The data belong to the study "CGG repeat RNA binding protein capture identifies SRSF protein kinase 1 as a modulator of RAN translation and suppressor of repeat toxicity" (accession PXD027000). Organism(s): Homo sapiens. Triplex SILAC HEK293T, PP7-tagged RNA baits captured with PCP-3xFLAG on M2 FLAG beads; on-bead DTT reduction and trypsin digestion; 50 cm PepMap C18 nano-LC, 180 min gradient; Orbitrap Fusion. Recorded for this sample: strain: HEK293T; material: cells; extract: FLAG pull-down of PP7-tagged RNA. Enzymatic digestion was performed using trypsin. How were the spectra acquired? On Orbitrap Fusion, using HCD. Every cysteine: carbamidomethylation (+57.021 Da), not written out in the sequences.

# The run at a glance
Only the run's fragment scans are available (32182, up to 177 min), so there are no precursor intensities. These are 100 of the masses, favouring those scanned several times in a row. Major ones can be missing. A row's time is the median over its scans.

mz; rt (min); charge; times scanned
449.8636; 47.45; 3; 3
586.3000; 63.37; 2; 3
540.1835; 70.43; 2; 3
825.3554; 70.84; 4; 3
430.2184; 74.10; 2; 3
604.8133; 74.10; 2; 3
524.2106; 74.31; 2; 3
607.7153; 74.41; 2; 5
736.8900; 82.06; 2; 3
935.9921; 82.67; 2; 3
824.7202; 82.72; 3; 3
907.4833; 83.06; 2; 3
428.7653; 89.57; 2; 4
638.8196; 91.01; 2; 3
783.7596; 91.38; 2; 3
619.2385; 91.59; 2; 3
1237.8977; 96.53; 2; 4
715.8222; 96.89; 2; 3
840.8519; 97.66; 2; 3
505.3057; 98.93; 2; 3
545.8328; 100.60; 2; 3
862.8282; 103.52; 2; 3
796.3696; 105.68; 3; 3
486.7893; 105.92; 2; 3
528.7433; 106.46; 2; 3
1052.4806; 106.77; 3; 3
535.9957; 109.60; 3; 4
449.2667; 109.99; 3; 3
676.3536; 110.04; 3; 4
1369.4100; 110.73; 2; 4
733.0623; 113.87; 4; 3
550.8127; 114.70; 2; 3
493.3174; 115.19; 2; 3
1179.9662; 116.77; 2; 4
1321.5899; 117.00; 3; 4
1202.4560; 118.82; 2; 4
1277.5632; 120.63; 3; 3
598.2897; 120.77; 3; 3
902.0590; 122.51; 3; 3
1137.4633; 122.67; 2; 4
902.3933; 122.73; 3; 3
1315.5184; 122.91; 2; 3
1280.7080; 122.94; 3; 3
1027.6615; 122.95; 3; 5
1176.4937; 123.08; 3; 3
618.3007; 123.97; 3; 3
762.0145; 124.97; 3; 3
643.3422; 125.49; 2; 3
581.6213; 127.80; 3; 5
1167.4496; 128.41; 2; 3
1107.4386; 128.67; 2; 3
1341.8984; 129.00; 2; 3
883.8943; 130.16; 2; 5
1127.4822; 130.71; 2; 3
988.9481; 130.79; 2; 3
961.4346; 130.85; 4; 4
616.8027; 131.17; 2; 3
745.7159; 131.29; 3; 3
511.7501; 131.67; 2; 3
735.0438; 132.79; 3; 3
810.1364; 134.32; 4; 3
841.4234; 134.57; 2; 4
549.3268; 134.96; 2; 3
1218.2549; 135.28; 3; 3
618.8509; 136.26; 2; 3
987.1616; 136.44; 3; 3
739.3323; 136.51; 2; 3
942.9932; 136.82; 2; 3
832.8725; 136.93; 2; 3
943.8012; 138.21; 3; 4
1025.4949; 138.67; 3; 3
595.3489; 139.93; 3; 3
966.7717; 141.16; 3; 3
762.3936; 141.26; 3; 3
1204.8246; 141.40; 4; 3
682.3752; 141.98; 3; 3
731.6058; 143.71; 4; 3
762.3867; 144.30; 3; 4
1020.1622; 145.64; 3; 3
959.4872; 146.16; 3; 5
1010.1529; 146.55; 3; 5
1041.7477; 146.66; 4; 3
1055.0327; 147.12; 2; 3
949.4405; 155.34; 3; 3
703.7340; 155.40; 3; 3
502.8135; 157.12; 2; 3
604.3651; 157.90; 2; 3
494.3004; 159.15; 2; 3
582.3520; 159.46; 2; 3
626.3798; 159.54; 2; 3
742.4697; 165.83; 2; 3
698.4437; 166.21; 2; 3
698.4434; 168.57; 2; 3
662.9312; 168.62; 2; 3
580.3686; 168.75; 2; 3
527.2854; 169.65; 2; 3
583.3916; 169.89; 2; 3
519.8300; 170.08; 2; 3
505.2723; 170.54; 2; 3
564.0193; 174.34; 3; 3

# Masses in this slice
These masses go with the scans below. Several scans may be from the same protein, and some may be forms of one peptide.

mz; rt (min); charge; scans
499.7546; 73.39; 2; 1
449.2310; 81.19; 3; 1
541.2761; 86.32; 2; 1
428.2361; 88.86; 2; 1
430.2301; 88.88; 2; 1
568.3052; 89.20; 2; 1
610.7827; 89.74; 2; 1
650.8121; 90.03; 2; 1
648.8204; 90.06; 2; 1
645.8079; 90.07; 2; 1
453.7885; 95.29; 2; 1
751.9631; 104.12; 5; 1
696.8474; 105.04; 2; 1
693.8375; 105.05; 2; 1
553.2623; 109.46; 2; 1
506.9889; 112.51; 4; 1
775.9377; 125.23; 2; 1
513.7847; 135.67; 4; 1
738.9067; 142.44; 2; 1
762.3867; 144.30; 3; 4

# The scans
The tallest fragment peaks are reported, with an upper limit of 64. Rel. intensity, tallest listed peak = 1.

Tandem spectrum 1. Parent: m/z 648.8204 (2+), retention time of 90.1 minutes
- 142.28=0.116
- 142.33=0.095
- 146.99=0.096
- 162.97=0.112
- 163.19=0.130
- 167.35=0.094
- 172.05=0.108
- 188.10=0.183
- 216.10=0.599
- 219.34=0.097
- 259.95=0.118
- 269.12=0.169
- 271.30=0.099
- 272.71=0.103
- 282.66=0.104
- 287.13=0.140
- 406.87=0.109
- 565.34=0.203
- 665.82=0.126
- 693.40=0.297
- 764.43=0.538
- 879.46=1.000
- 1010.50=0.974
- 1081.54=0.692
Best candidate: NTAMDAQEALAR(+6) (prob. 99%)
Identified fragments:
| m/z | ion |
|---|---|
| 565.34 | y(5) |
| 693.40 | y(6) |
| 764.43 | y(7) |
| 879.46 | y(8) |
| 1010.50 | y(9) |
| 1081.54 | y(10) |
| 216.10 | b(2) |
| 287.13 | b(3) |
| 269.12 | b(3)-H2O |
| 188.10 | a(2) |

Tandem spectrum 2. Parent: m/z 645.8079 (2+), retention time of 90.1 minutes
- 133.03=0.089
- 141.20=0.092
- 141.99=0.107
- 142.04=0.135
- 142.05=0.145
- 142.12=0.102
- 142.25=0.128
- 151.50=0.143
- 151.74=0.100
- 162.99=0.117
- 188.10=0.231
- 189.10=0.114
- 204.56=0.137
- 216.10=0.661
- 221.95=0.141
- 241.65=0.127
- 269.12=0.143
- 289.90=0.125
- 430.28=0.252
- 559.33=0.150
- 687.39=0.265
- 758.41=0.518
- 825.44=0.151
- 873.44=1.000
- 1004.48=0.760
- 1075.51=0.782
Compared with scan 1, the neutral mass is about 6.02 Da lighter. Recurring here: scan 1's b(2). Shifted by that mass: that scan's y(6) to 687.39, y(7) to 758.41, y(8) to 873.44, y(9) to 1004.48, y(10) to 1075.51.
Best candidate: NTAMDAQEALAR (prob. 99%)
Identified fragments:
| m/z | ion |
|---|---|
| 430.28 | y(4) |
| 559.33 | y(5) |
| 687.39 | y(6) |
| 758.41 | y(7) |
| 873.44 | y(8) |
| 1004.48 | y(9) |
| 1075.51 | y(10) |
| 216.10 | b(2) |
| 269.12 | b(3)-H2O |
| 188.10 | a(2) |

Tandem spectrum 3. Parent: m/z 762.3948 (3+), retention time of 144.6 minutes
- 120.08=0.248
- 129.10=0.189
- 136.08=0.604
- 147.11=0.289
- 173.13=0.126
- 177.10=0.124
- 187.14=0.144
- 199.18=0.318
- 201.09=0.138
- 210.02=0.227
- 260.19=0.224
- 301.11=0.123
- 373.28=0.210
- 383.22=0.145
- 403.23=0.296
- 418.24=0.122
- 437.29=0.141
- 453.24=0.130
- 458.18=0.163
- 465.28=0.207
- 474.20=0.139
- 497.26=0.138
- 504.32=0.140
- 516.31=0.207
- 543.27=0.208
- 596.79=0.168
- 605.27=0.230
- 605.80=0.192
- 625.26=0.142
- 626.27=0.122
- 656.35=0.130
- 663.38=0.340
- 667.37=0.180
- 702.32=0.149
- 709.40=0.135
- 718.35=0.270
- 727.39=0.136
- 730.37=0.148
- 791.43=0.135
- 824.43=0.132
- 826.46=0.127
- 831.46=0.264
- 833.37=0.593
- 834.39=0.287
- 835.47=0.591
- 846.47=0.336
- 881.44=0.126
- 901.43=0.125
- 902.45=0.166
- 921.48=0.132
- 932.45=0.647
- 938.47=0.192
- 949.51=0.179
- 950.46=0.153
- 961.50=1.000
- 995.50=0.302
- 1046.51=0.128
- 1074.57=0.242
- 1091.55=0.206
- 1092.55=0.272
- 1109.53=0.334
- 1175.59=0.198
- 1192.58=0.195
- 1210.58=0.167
Best candidate: ALAETGIAVPSYYNPAAVNPMK(+8) (prob. 80%); or something unlisted (prob. 20%)
Identified fragments:
| m/z | ion |
|---|---|
| 383.22 | y(3) |
| 497.26 | y(4) |
| 667.37 | y(6) |
| 835.47 | y(8) |
| 418.24 | y(8)^2+ |
| 949.51 | y(9) |
| 730.37 | y(13)^2+ |
| 543.27 | b(6) |
| 656.35 | b(7) |
| 727.39 | b(8) |
| 826.46 | b(9) |
| 136.08 | imm(Y) |

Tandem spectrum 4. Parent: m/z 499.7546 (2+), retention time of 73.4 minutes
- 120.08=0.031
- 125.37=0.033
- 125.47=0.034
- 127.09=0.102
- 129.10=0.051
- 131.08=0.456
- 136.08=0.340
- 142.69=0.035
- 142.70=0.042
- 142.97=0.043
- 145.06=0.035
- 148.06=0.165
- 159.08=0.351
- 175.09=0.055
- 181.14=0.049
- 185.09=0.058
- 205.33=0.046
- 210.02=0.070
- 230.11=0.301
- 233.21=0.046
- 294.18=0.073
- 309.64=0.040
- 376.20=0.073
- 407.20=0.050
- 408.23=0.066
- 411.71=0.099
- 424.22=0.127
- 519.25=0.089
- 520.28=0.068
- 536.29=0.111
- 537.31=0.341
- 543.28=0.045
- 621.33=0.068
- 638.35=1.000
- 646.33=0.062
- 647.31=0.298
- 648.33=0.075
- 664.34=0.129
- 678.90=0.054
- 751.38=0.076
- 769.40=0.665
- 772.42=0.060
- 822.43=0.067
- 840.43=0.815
Best candidate: SAAMTLNER(+6) (prob. 99%)
Identified fragments:
| m/z | ion |
|---|---|
| 181.14 | y(1) |
| 424.22 | y(3) |
| 537.31 | y(4) |
| 638.35 | y(5) |
| 769.40 | y(6) |
| 840.43 | y(7) |
| 159.08 | b(2) |
| 230.11 | b(3) |
| 407.20 | y(3)-NH3 |
| 520.28 | y(4)-NH3 |
| 621.33 | y(5)-NH3 |
| 751.38 | y(6)-H2O |
| 376.20 | y(6)-H2O^2+ |
| 822.43 | y(7)-H2O |
| 411.71 | y(7)-H2O^2+ |
| 131.08 | a(2) |

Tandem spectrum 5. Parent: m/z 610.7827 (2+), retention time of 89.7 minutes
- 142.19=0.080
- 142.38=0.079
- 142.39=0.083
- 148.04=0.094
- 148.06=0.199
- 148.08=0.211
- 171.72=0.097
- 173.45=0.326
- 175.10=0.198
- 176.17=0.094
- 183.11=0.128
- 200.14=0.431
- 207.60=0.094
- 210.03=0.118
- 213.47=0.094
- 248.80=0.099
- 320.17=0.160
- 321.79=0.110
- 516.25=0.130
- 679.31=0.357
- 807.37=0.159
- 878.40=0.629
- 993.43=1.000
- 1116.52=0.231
Best candidate: NLDAQYEMAR(+10) (prob. 99%)
Identified fragments:
| m/z | ion |
|---|---|
| 516.25 | y(4) |
| 679.31 | y(5) |
| 807.37 | y(6) |
| 878.40 | y(7) |
| 993.43 | y(8) |
| 200.14 | a(2) |

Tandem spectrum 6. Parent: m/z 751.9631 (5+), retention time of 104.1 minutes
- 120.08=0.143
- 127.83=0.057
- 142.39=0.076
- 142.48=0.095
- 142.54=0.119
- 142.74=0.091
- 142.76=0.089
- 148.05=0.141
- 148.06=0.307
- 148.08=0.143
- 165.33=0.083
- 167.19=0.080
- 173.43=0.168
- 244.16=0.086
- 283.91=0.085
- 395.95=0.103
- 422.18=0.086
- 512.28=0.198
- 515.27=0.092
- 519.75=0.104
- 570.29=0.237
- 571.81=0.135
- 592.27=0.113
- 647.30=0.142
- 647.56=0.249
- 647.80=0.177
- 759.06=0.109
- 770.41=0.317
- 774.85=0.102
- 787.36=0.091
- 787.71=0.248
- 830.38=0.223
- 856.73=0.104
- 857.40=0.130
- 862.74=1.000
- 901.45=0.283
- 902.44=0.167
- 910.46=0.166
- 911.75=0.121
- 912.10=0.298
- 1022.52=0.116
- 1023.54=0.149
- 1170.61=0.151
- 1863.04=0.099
Best candidate: K(+4)EK(+4)EEEELFPESER(+6)PEMLSEQEHMSISGSSAR(+6) (prob. 90%)
Identified fragments:
| m/z | ion |
|---|---|
| 570.29 | y(6) |
| 770.41 | y(8) |
| 901.45 | y(9) |
| 787.36 | y(21)^3+ |
| 830.38 | y(22)^3+ |
| 862.74 | y(23)^3+ |
| 911.75 | y(24)^3+ |
| 910.46 | b(7) |
| 1023.54 | b(8) |
| 512.28 | b(8)^2+ |
| 1170.61 | b(9) |
| 244.16 | b(2)-H2O |
| 120.08 | imm(F) |

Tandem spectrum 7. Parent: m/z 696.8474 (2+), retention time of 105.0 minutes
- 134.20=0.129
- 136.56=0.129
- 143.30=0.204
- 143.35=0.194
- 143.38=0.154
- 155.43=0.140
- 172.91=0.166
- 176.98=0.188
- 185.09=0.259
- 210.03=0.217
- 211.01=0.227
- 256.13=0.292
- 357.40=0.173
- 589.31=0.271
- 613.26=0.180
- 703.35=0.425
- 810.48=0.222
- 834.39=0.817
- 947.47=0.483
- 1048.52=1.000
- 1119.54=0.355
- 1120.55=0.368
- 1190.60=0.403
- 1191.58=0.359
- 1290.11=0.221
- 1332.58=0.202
Best candidate: TTAATLMNAYSSR(+6) (prob. 99%)
Identified fragments:
| m/z | ion |
|---|---|
| 589.31 | y(5) |
| 703.35 | y(6) |
| 834.39 | y(7) |
| 947.47 | y(8) |
| 1048.52 | y(9) |
| 1119.54 | y(10) |
| 1190.60 | y(11) |
| 185.09 | b(2)-H2O |
| 256.13 | b(3)-H2O |
| 1120.55 | y(10) isotope |

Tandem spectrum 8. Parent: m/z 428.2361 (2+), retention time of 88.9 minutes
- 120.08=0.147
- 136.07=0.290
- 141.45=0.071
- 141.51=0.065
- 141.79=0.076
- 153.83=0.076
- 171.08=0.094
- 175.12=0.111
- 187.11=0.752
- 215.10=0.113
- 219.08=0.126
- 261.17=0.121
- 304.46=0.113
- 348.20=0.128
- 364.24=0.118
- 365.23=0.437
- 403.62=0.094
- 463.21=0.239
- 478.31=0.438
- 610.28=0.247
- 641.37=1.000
Best candidate: DVYLSPR(+6) (prob. 98%)
Identified fragments:
| m/z | ion |
|---|---|
| 365.23 | y(3) |
| 478.31 | y(4) |
| 641.37 | y(5) |
| 215.10 | b(2) |
| 261.17 | y(2)-NH3 |
| 348.20 | y(3)-NH3 |
| 187.11 | a(2) |
| 136.07 | imm(Y) |

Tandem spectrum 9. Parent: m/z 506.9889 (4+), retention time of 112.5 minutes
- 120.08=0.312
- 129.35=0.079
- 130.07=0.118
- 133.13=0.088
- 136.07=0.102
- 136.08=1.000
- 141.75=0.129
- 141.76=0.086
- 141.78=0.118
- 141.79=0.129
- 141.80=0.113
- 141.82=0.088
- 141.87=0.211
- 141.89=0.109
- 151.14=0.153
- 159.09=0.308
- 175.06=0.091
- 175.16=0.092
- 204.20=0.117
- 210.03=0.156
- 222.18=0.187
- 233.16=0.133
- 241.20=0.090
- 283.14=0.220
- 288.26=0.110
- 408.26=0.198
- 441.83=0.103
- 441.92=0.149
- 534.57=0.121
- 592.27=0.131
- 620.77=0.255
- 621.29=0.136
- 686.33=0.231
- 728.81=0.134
Best candidate: YFLHDDR(+6)DDGVDYWAK(+4) (prob. 99%)
Identified fragments:
| m/z | ion |
|---|---|
| 151.14 | y(1) |
| 222.18 | y(2) |
| 408.26 | y(3) |
| 686.33 | y(5) |
| 534.57 | y(13)^3+ |
| 621.29 | y(15)^3+ |
| 592.27 | b(9)^2+ |
| 620.77 | b(10)^2+ |
| 133.13 | y(1)-H2O |
| 283.14 | a(2) |
| 120.08 | imm(F) |
| 136.08 | imm(Y) |
| 159.09 | imm(W) |

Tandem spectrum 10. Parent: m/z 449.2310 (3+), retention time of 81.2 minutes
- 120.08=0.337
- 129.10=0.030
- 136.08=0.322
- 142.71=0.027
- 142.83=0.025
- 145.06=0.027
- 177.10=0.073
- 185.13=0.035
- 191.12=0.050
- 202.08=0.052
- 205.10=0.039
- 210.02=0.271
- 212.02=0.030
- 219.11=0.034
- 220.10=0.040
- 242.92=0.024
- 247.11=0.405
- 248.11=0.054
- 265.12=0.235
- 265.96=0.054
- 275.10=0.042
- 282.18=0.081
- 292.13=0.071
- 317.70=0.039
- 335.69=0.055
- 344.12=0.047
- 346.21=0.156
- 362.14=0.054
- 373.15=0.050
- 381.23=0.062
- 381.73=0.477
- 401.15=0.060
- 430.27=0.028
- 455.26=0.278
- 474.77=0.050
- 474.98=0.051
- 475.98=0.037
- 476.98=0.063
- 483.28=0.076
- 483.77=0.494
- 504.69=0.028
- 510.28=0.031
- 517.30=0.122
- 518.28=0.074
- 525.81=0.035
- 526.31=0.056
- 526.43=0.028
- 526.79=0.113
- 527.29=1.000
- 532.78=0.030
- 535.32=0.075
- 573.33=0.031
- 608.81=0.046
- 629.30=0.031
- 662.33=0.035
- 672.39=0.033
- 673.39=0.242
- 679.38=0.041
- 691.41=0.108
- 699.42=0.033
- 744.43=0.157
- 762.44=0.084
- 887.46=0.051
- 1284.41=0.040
Best candidate: EYSGFAGVSR(+10)PR(+10) (prob. 99%)
Identified fragments:
| m/z | ion |
|---|---|
| 185.13 | y(1) |
| 282.18 | y(2) |
| 535.32 | y(4) |
| 317.70 | y(5)^2+ |
| 691.41 | y(6) |
| 346.21 | y(6)^2+ |
| 762.44 | y(7) |
| 381.73 | y(7)^2+ |
| 455.26 | y(8)^2+ |
| 483.77 | y(9)^2+ |
| 527.29 | y(10)^2+ |
| 608.81 | y(11)^2+ |
| 673.39 | y(6)-H2O |
| 744.43 | y(7)-H2O |
| 474.77 | y(9)-H2O^2+ |
| 518.28 | y(10)-H2O^2+ |
| 275.10 | b(2)-H2O |
| 362.14 | b(3)-H2O |
| 265.12 | a(2) |
| 145.06 | internal SG |
| 177.10 | internal GF-CO |
| 191.12 | internal FA-CO |
| 205.10 | internal GF |
| 219.11 | internal FA |
| 292.13 | internal SGF |
| 120.08 | imm(F) |
| 136.08 | imm(Y) |

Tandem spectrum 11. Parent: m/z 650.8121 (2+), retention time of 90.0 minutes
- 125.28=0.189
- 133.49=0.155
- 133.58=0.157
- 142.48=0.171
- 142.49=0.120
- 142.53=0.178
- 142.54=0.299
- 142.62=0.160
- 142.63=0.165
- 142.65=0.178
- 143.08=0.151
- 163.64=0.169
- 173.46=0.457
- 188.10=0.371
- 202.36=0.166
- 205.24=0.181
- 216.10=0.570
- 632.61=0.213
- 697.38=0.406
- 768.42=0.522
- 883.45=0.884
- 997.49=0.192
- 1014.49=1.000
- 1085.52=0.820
Relative to scan 2, the neutral mass is about 10.01 Da heavier. The peaks in common include scan 2's b(2). Moved by the same mass: scan 2's y(6) to 697.38, y(7) to 768.42, y(8) to 883.45, y(9) to 1014.49, y(10) to 1085.52.
Best candidate: NTAMDAQEALAR(+10) (prob. 90%)
Identified fragments:
| m/z | ion |
|---|---|
| 697.38 | y(6) |
| 768.42 | y(7) |
| 883.45 | y(8) |
| 1014.49 | y(9) |
| 1085.52 | y(10) |
| 216.10 | b(2) |
| 188.10 | a(2) |

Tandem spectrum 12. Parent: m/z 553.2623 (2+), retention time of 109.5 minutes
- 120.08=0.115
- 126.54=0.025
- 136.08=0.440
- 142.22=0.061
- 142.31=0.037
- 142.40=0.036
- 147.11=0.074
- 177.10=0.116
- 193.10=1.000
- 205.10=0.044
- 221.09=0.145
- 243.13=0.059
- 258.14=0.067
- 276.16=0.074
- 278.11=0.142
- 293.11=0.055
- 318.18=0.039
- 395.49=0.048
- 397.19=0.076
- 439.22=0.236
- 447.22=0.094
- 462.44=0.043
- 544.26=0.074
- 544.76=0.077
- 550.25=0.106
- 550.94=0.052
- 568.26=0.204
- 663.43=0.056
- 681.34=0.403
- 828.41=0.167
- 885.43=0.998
Best candidate: GYGFIEYEK (prob. 99%)
Identified fragments:
| m/z | ion |
|---|---|
| 147.11 | y(1) |
| 276.16 | y(2) |
| 439.22 | y(3) |
| 568.26 | y(4) |
| 681.34 | y(5) |
| 828.41 | y(6) |
| 885.43 | y(7) |
| 221.09 | b(2) |
| 278.11 | b(3) |
| 258.14 | y(2)-H2O |
| 550.25 | y(4)-H2O |
| 193.10 | a(2) |
| 544.26 | prec-H2O^2+ |
| 177.10 | internal GF-CO |
| 205.10 | internal GF |
| 243.13 | internal IE |
| 293.11 | internal EY |
| 318.18 | internal GFI |
| 447.22 | internal GFIE |
| 120.08 | imm(F) |
| 136.08 | imm(Y) |
| 544.76 | prec-H2O^2+ isotope |

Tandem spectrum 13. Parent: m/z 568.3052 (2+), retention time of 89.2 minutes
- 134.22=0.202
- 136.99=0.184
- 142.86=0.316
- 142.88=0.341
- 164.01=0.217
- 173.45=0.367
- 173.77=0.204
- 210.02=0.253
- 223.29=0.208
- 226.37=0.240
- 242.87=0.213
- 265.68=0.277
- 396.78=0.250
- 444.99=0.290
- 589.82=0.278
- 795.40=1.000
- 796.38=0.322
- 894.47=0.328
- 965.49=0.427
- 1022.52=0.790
Best candidate: IGAVEEELNR(+6) (prob. 90%)
Identified fragments:
| m/z | ion |
|---|---|
| 795.40 | y(6) |
| 894.47 | y(7) |
| 965.49 | y(8) |
| 1022.52 | y(9) |

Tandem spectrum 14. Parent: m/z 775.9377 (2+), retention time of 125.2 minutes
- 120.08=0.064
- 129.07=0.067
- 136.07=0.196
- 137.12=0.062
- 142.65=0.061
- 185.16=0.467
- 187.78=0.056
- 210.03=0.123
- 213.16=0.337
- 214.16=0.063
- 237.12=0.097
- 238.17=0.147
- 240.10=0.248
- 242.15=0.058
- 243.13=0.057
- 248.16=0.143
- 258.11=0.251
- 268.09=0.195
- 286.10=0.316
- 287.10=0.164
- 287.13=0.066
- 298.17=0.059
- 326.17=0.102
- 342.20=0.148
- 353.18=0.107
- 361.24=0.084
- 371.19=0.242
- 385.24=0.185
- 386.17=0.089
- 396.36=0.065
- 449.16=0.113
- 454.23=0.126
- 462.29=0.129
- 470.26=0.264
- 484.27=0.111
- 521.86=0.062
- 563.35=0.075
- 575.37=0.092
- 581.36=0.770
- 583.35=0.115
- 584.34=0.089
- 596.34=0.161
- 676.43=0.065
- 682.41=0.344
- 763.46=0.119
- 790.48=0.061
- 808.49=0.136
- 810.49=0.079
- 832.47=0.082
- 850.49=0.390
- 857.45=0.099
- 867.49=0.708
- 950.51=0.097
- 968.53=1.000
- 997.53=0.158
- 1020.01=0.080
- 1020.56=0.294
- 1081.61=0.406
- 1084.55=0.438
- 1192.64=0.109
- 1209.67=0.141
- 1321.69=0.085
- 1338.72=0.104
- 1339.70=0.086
Best candidate: VLEQLTGQTPVFSK(+4) (prob. 99%)
Identified fragments:
| m/z | ion |
|---|---|
| 238.17 | y(2) |
| 385.24 | y(3) |
| 581.36 | y(5) |
| 682.41 | y(6) |
| 867.49 | y(8) |
| 968.53 | y(9) |
| 1081.61 | y(10) |
| 1209.67 | y(11) |
| 1338.72 | y(12) |
| 213.16 | b(2) |
| 342.20 | b(3) |
| 470.26 | b(4) |
| 583.35 | b(5) |
| 563.35 | y(5)-H2O |
| 950.51 | y(9)-H2O |
| 1192.64 | y(11)-NH3 |
| 596.34 | y(11)-H2O^2+ |
| 1321.69 | y(12)-NH3 |
| 185.16 | a(2) |
| 214.16 | internal QL-CO |
| 240.10 | internal EQ-H2O |
| 242.15 | internal QL |
| 243.13 | internal LE |
| 258.11 | internal EQ |
| 287.13 | internal TGQ |
| 353.18 | internal LEQ-H2O |
| 371.19 | internal LEQ |
| 484.27 | internal LEQL |
| 120.08 | imm(F) |

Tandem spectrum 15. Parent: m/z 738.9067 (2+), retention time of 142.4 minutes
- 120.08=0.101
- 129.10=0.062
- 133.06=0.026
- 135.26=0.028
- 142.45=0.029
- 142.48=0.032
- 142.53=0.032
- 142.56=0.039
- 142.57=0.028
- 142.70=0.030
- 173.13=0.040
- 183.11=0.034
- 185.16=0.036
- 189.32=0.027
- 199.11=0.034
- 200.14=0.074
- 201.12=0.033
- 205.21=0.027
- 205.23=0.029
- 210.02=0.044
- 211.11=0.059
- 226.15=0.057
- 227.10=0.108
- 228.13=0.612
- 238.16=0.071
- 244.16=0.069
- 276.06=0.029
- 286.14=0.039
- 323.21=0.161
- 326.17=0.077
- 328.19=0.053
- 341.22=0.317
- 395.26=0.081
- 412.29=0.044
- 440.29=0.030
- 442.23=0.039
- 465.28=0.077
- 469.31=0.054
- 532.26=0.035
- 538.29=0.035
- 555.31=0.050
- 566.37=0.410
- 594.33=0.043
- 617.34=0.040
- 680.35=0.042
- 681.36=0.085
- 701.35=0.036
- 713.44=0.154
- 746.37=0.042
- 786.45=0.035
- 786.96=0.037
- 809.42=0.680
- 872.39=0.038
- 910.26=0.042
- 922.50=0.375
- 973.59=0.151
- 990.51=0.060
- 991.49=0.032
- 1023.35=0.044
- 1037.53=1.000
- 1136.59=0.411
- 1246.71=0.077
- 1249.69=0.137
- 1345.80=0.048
Best candidate: LNLVDLAGSENIGR(+6) (prob. 99%)
Identified fragments:
| m/z | ion |
|---|---|
| 238.16 | y(2) |
| 465.28 | y(4) |
| 594.33 | y(5) |
| 681.36 | y(6) |
| 809.42 | y(8) |
| 922.50 | y(9) |
| 1037.53 | y(10) |
| 1136.59 | y(11) |
| 1249.69 | y(12) |
| 228.13 | b(2) |
| 341.22 | b(3) |
| 440.29 | b(4) |
| 555.31 | b(5) |
| 211.11 | b(2)-NH3 |
| 323.21 | b(3)-H2O |
| 538.29 | b(5)-NH3 |
| 200.14 | a(2) |
| 412.29 | a(4) |
| 328.19 | internal LVD |
| 442.23 | internal NLVD |

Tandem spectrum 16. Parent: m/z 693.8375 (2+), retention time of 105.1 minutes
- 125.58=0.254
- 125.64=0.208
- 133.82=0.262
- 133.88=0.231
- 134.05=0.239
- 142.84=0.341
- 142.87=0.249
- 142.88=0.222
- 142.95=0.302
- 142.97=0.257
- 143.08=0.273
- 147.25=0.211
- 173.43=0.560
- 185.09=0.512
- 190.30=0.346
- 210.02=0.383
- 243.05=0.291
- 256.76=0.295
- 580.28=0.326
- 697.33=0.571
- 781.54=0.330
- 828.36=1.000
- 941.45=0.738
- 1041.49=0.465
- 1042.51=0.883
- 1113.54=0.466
Against scan 7, this peptide measures about 6.02 Da lighter. Moved by the same mass: scan 7's y(6) to 697.33, y(7) to 828.36, y(8) to 941.45, y(9) to 1042.51, y(10) to 1113.54.
Best candidate: TTAATLMNAYSSR (prob. 90%)
Identified fragments:
| m/z | ion |
|---|---|
| 697.33 | y(6) |
| 828.36 | y(7) |
| 941.45 | y(8) |
| 1042.51 | y(9) |
| 1113.54 | y(10) |
| 185.09 | b(2)-H2O |

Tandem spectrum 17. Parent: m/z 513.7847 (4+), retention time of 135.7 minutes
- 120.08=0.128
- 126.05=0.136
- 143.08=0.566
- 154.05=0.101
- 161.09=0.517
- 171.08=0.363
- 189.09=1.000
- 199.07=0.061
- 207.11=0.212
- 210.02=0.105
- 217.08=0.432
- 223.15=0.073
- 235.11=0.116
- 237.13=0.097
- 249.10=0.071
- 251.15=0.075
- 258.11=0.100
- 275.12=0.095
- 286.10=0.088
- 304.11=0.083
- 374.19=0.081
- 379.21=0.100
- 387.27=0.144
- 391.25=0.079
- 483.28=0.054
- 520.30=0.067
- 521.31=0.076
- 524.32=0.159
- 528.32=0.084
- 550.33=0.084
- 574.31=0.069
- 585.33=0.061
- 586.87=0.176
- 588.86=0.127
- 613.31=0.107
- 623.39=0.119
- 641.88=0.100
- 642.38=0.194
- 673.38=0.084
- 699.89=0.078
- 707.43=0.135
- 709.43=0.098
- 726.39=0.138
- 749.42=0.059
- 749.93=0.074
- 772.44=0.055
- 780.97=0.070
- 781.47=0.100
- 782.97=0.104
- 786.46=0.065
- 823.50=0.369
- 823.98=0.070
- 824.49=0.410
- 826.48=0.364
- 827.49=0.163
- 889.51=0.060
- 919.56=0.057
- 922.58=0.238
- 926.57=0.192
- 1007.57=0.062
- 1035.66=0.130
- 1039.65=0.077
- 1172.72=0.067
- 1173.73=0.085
Best candidate: STSESFIQHIVSLVHHVK(+4) (prob. 99%)
Identified fragments:
| m/z | ion |
|---|---|
| 387.27 | y(3) |
| 524.32 | y(4) |
| 623.39 | y(5) |
| 823.50 | y(7) |
| 922.58 | y(8) |
| 1035.66 | y(9) |
| 1172.72 | y(10) |
| 586.87 | y(10)^2+ |
| 707.43 | y(12)^2+ |
| 780.97 | y(13)^2+ |
| 824.49 | y(14)^2+ |
| 189.09 | b(2) |
| 641.88 | y(11)-H2O^2+ |
| 642.38 | y(11)-NH3^2+ |
| 772.44 | y(13)-NH3^2+ |
| 171.08 | b(2)-H2O |
| 258.11 | b(3)-H2O |
| 161.09 | a(2) |
| 199.07 | internal SE-H2O |
| 207.11 | internal SF-CO |
| 217.08 | internal SE |
| 223.15 | internal HI-CO |
| 235.11 | internal SF |
| 237.13 | internal VH |
| 251.15 | internal HI |
| 275.12 | internal HH |
| 286.10 | internal SES-H2O |
| 304.11 | internal SES |
| 374.19 | internal VHH |
| 379.21 | internal IQH |
| 120.08 | imm(F) |
| 1173.73 | y(10) isotope |

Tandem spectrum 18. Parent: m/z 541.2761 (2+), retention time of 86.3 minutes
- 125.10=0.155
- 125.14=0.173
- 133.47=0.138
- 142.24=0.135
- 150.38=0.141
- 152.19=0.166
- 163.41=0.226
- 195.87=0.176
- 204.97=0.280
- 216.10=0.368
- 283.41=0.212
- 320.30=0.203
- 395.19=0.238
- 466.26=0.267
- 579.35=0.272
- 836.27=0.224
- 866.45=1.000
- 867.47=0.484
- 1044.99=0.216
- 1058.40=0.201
Best candidate: SQSAEIWEK(+4) (prob. 65%); or something unlisted (prob. 35%)
Identified fragments:
| m/z | ion |
|---|---|
| 466.26 | y(3) |
| 579.35 | y(4) |
| 866.45 | y(7) |
| 216.10 | b(2) |

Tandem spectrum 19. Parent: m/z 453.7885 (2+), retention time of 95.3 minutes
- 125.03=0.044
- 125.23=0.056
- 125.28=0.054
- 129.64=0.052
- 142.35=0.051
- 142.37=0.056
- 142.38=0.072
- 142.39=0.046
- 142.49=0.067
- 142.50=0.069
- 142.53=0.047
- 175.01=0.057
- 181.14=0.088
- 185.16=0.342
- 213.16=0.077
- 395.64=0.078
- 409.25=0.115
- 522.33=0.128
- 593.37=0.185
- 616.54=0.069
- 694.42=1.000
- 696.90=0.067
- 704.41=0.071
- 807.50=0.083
Best candidate: VITALVER(+6) (prob. 99%)
Identified fragments:
| m/z | ion |
|---|---|
| 181.14 | y(1) |
| 409.25 | y(3) |
| 522.33 | y(4) |
| 593.37 | y(5) |
| 694.42 | y(6) |
| 807.50 | y(7) |
| 213.16 | b(2) |
| 185.16 | a(2) |

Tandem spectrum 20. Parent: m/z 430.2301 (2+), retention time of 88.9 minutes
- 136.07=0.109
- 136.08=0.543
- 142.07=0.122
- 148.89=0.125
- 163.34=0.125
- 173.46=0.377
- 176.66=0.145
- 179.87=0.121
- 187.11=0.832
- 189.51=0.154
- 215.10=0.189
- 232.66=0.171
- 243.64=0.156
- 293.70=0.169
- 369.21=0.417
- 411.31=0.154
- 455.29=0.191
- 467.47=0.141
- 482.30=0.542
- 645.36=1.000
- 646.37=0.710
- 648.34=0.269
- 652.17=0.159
Against scan 8, this peptide measures about 3.99 Da heavier. The peaks in common include that scan's b(2). Moved by the same mass: that scan's y(3) to 369.21, y(4) to 482.30, y(5) to 645.36.
Best candidate: DVYLSPR(+10) (prob. 95%)
Identified fragments:
| m/z | ion |
|---|---|
| 369.21 | y(3) |
| 482.30 | y(4) |
| 645.36 | y(5) |
| 215.10 | b(2) |
| 187.11 | a(2) |
| 136.08 | imm(Y) |

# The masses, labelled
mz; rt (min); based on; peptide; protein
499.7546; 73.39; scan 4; SAAMTLNER(+6); BCLAF1
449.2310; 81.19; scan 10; EYSGFAGVSR(+10)PR(+10); BCLAF1
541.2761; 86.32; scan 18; SQSAEIWEK(+4) (uncertain); RSRC2, if the peptide is right
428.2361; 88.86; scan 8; DVYLSPR(+6); RBMX (or a close relative)
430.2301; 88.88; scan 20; DVYLSPR(+10); RBMX (or a close relative)
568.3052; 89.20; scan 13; IGAVEEELNR(+6); KIF11
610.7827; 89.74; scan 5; NLDAQYEMAR(+10); RSRC2
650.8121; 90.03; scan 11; NTAMDAQEALAR(+10); RSRC2
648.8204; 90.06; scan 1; NTAMDAQEALAR(+6); RSRC2
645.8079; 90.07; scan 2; NTAMDAQEALAR; RSRC2
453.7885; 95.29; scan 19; VITALVER(+6); KIF11
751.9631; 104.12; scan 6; K(+4)EK(+4)EEEELFPESER(+6)PEMLSEQEHMSISGSSAR(+6); PUF60
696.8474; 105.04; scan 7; TTAATLMNAYSSR(+6); KIF11
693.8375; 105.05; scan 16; TTAATLMNAYSSR; KIF11
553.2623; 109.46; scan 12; GYGFIEYEK; PUF60
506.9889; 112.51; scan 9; YFLHDDR(+6)DDGVDYWAK(+4); BCLAF1
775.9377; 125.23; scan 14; VLEQLTGQTPVFSK(+4); RPL11
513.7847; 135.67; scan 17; STSESFIQHIVSLVHHVK(+4); BCLAF1
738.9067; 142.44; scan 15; LNLVDLAGSENIGR(+6); KIF11
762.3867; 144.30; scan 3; ALAETGIAVPSYYNPAAVNPMK(+8) (uncertain); RSRC2, if the peptide is right

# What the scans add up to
- Scans 1, 2, 5 and 11: 2 peptides of Arginine/serine-rich coiled-coil protein 2 (RSRC2, Q7L4I2). These scans cover residues 230-241 and 402-411 of its 434 residues. Scans 3 and 18 may belong here too.
- Scans 4, 9, 10 and 17: 4 peptides of Bcl-2-associated transcription factor 1 (BCLAF1, Q9NYF8). These scans cover residues 600-617, 623-631, 785-796 and 846-861 of its 920 residues.
- Scans 6 and 12: 2 peptides of Poly(U)-binding-splicing factor PUF60 (PUF60, Q9UHX1). These scans cover residues 268-276 and 417-448 of its 559 residues.
- Scans 7, 13, 15, 16 and 19: 4 peptides of Kinesin-like protein KIF11 (KIF11, P52732). These scans cover residues 222-234, 261-274, 298-305 and 426-435 of its 1056 residues.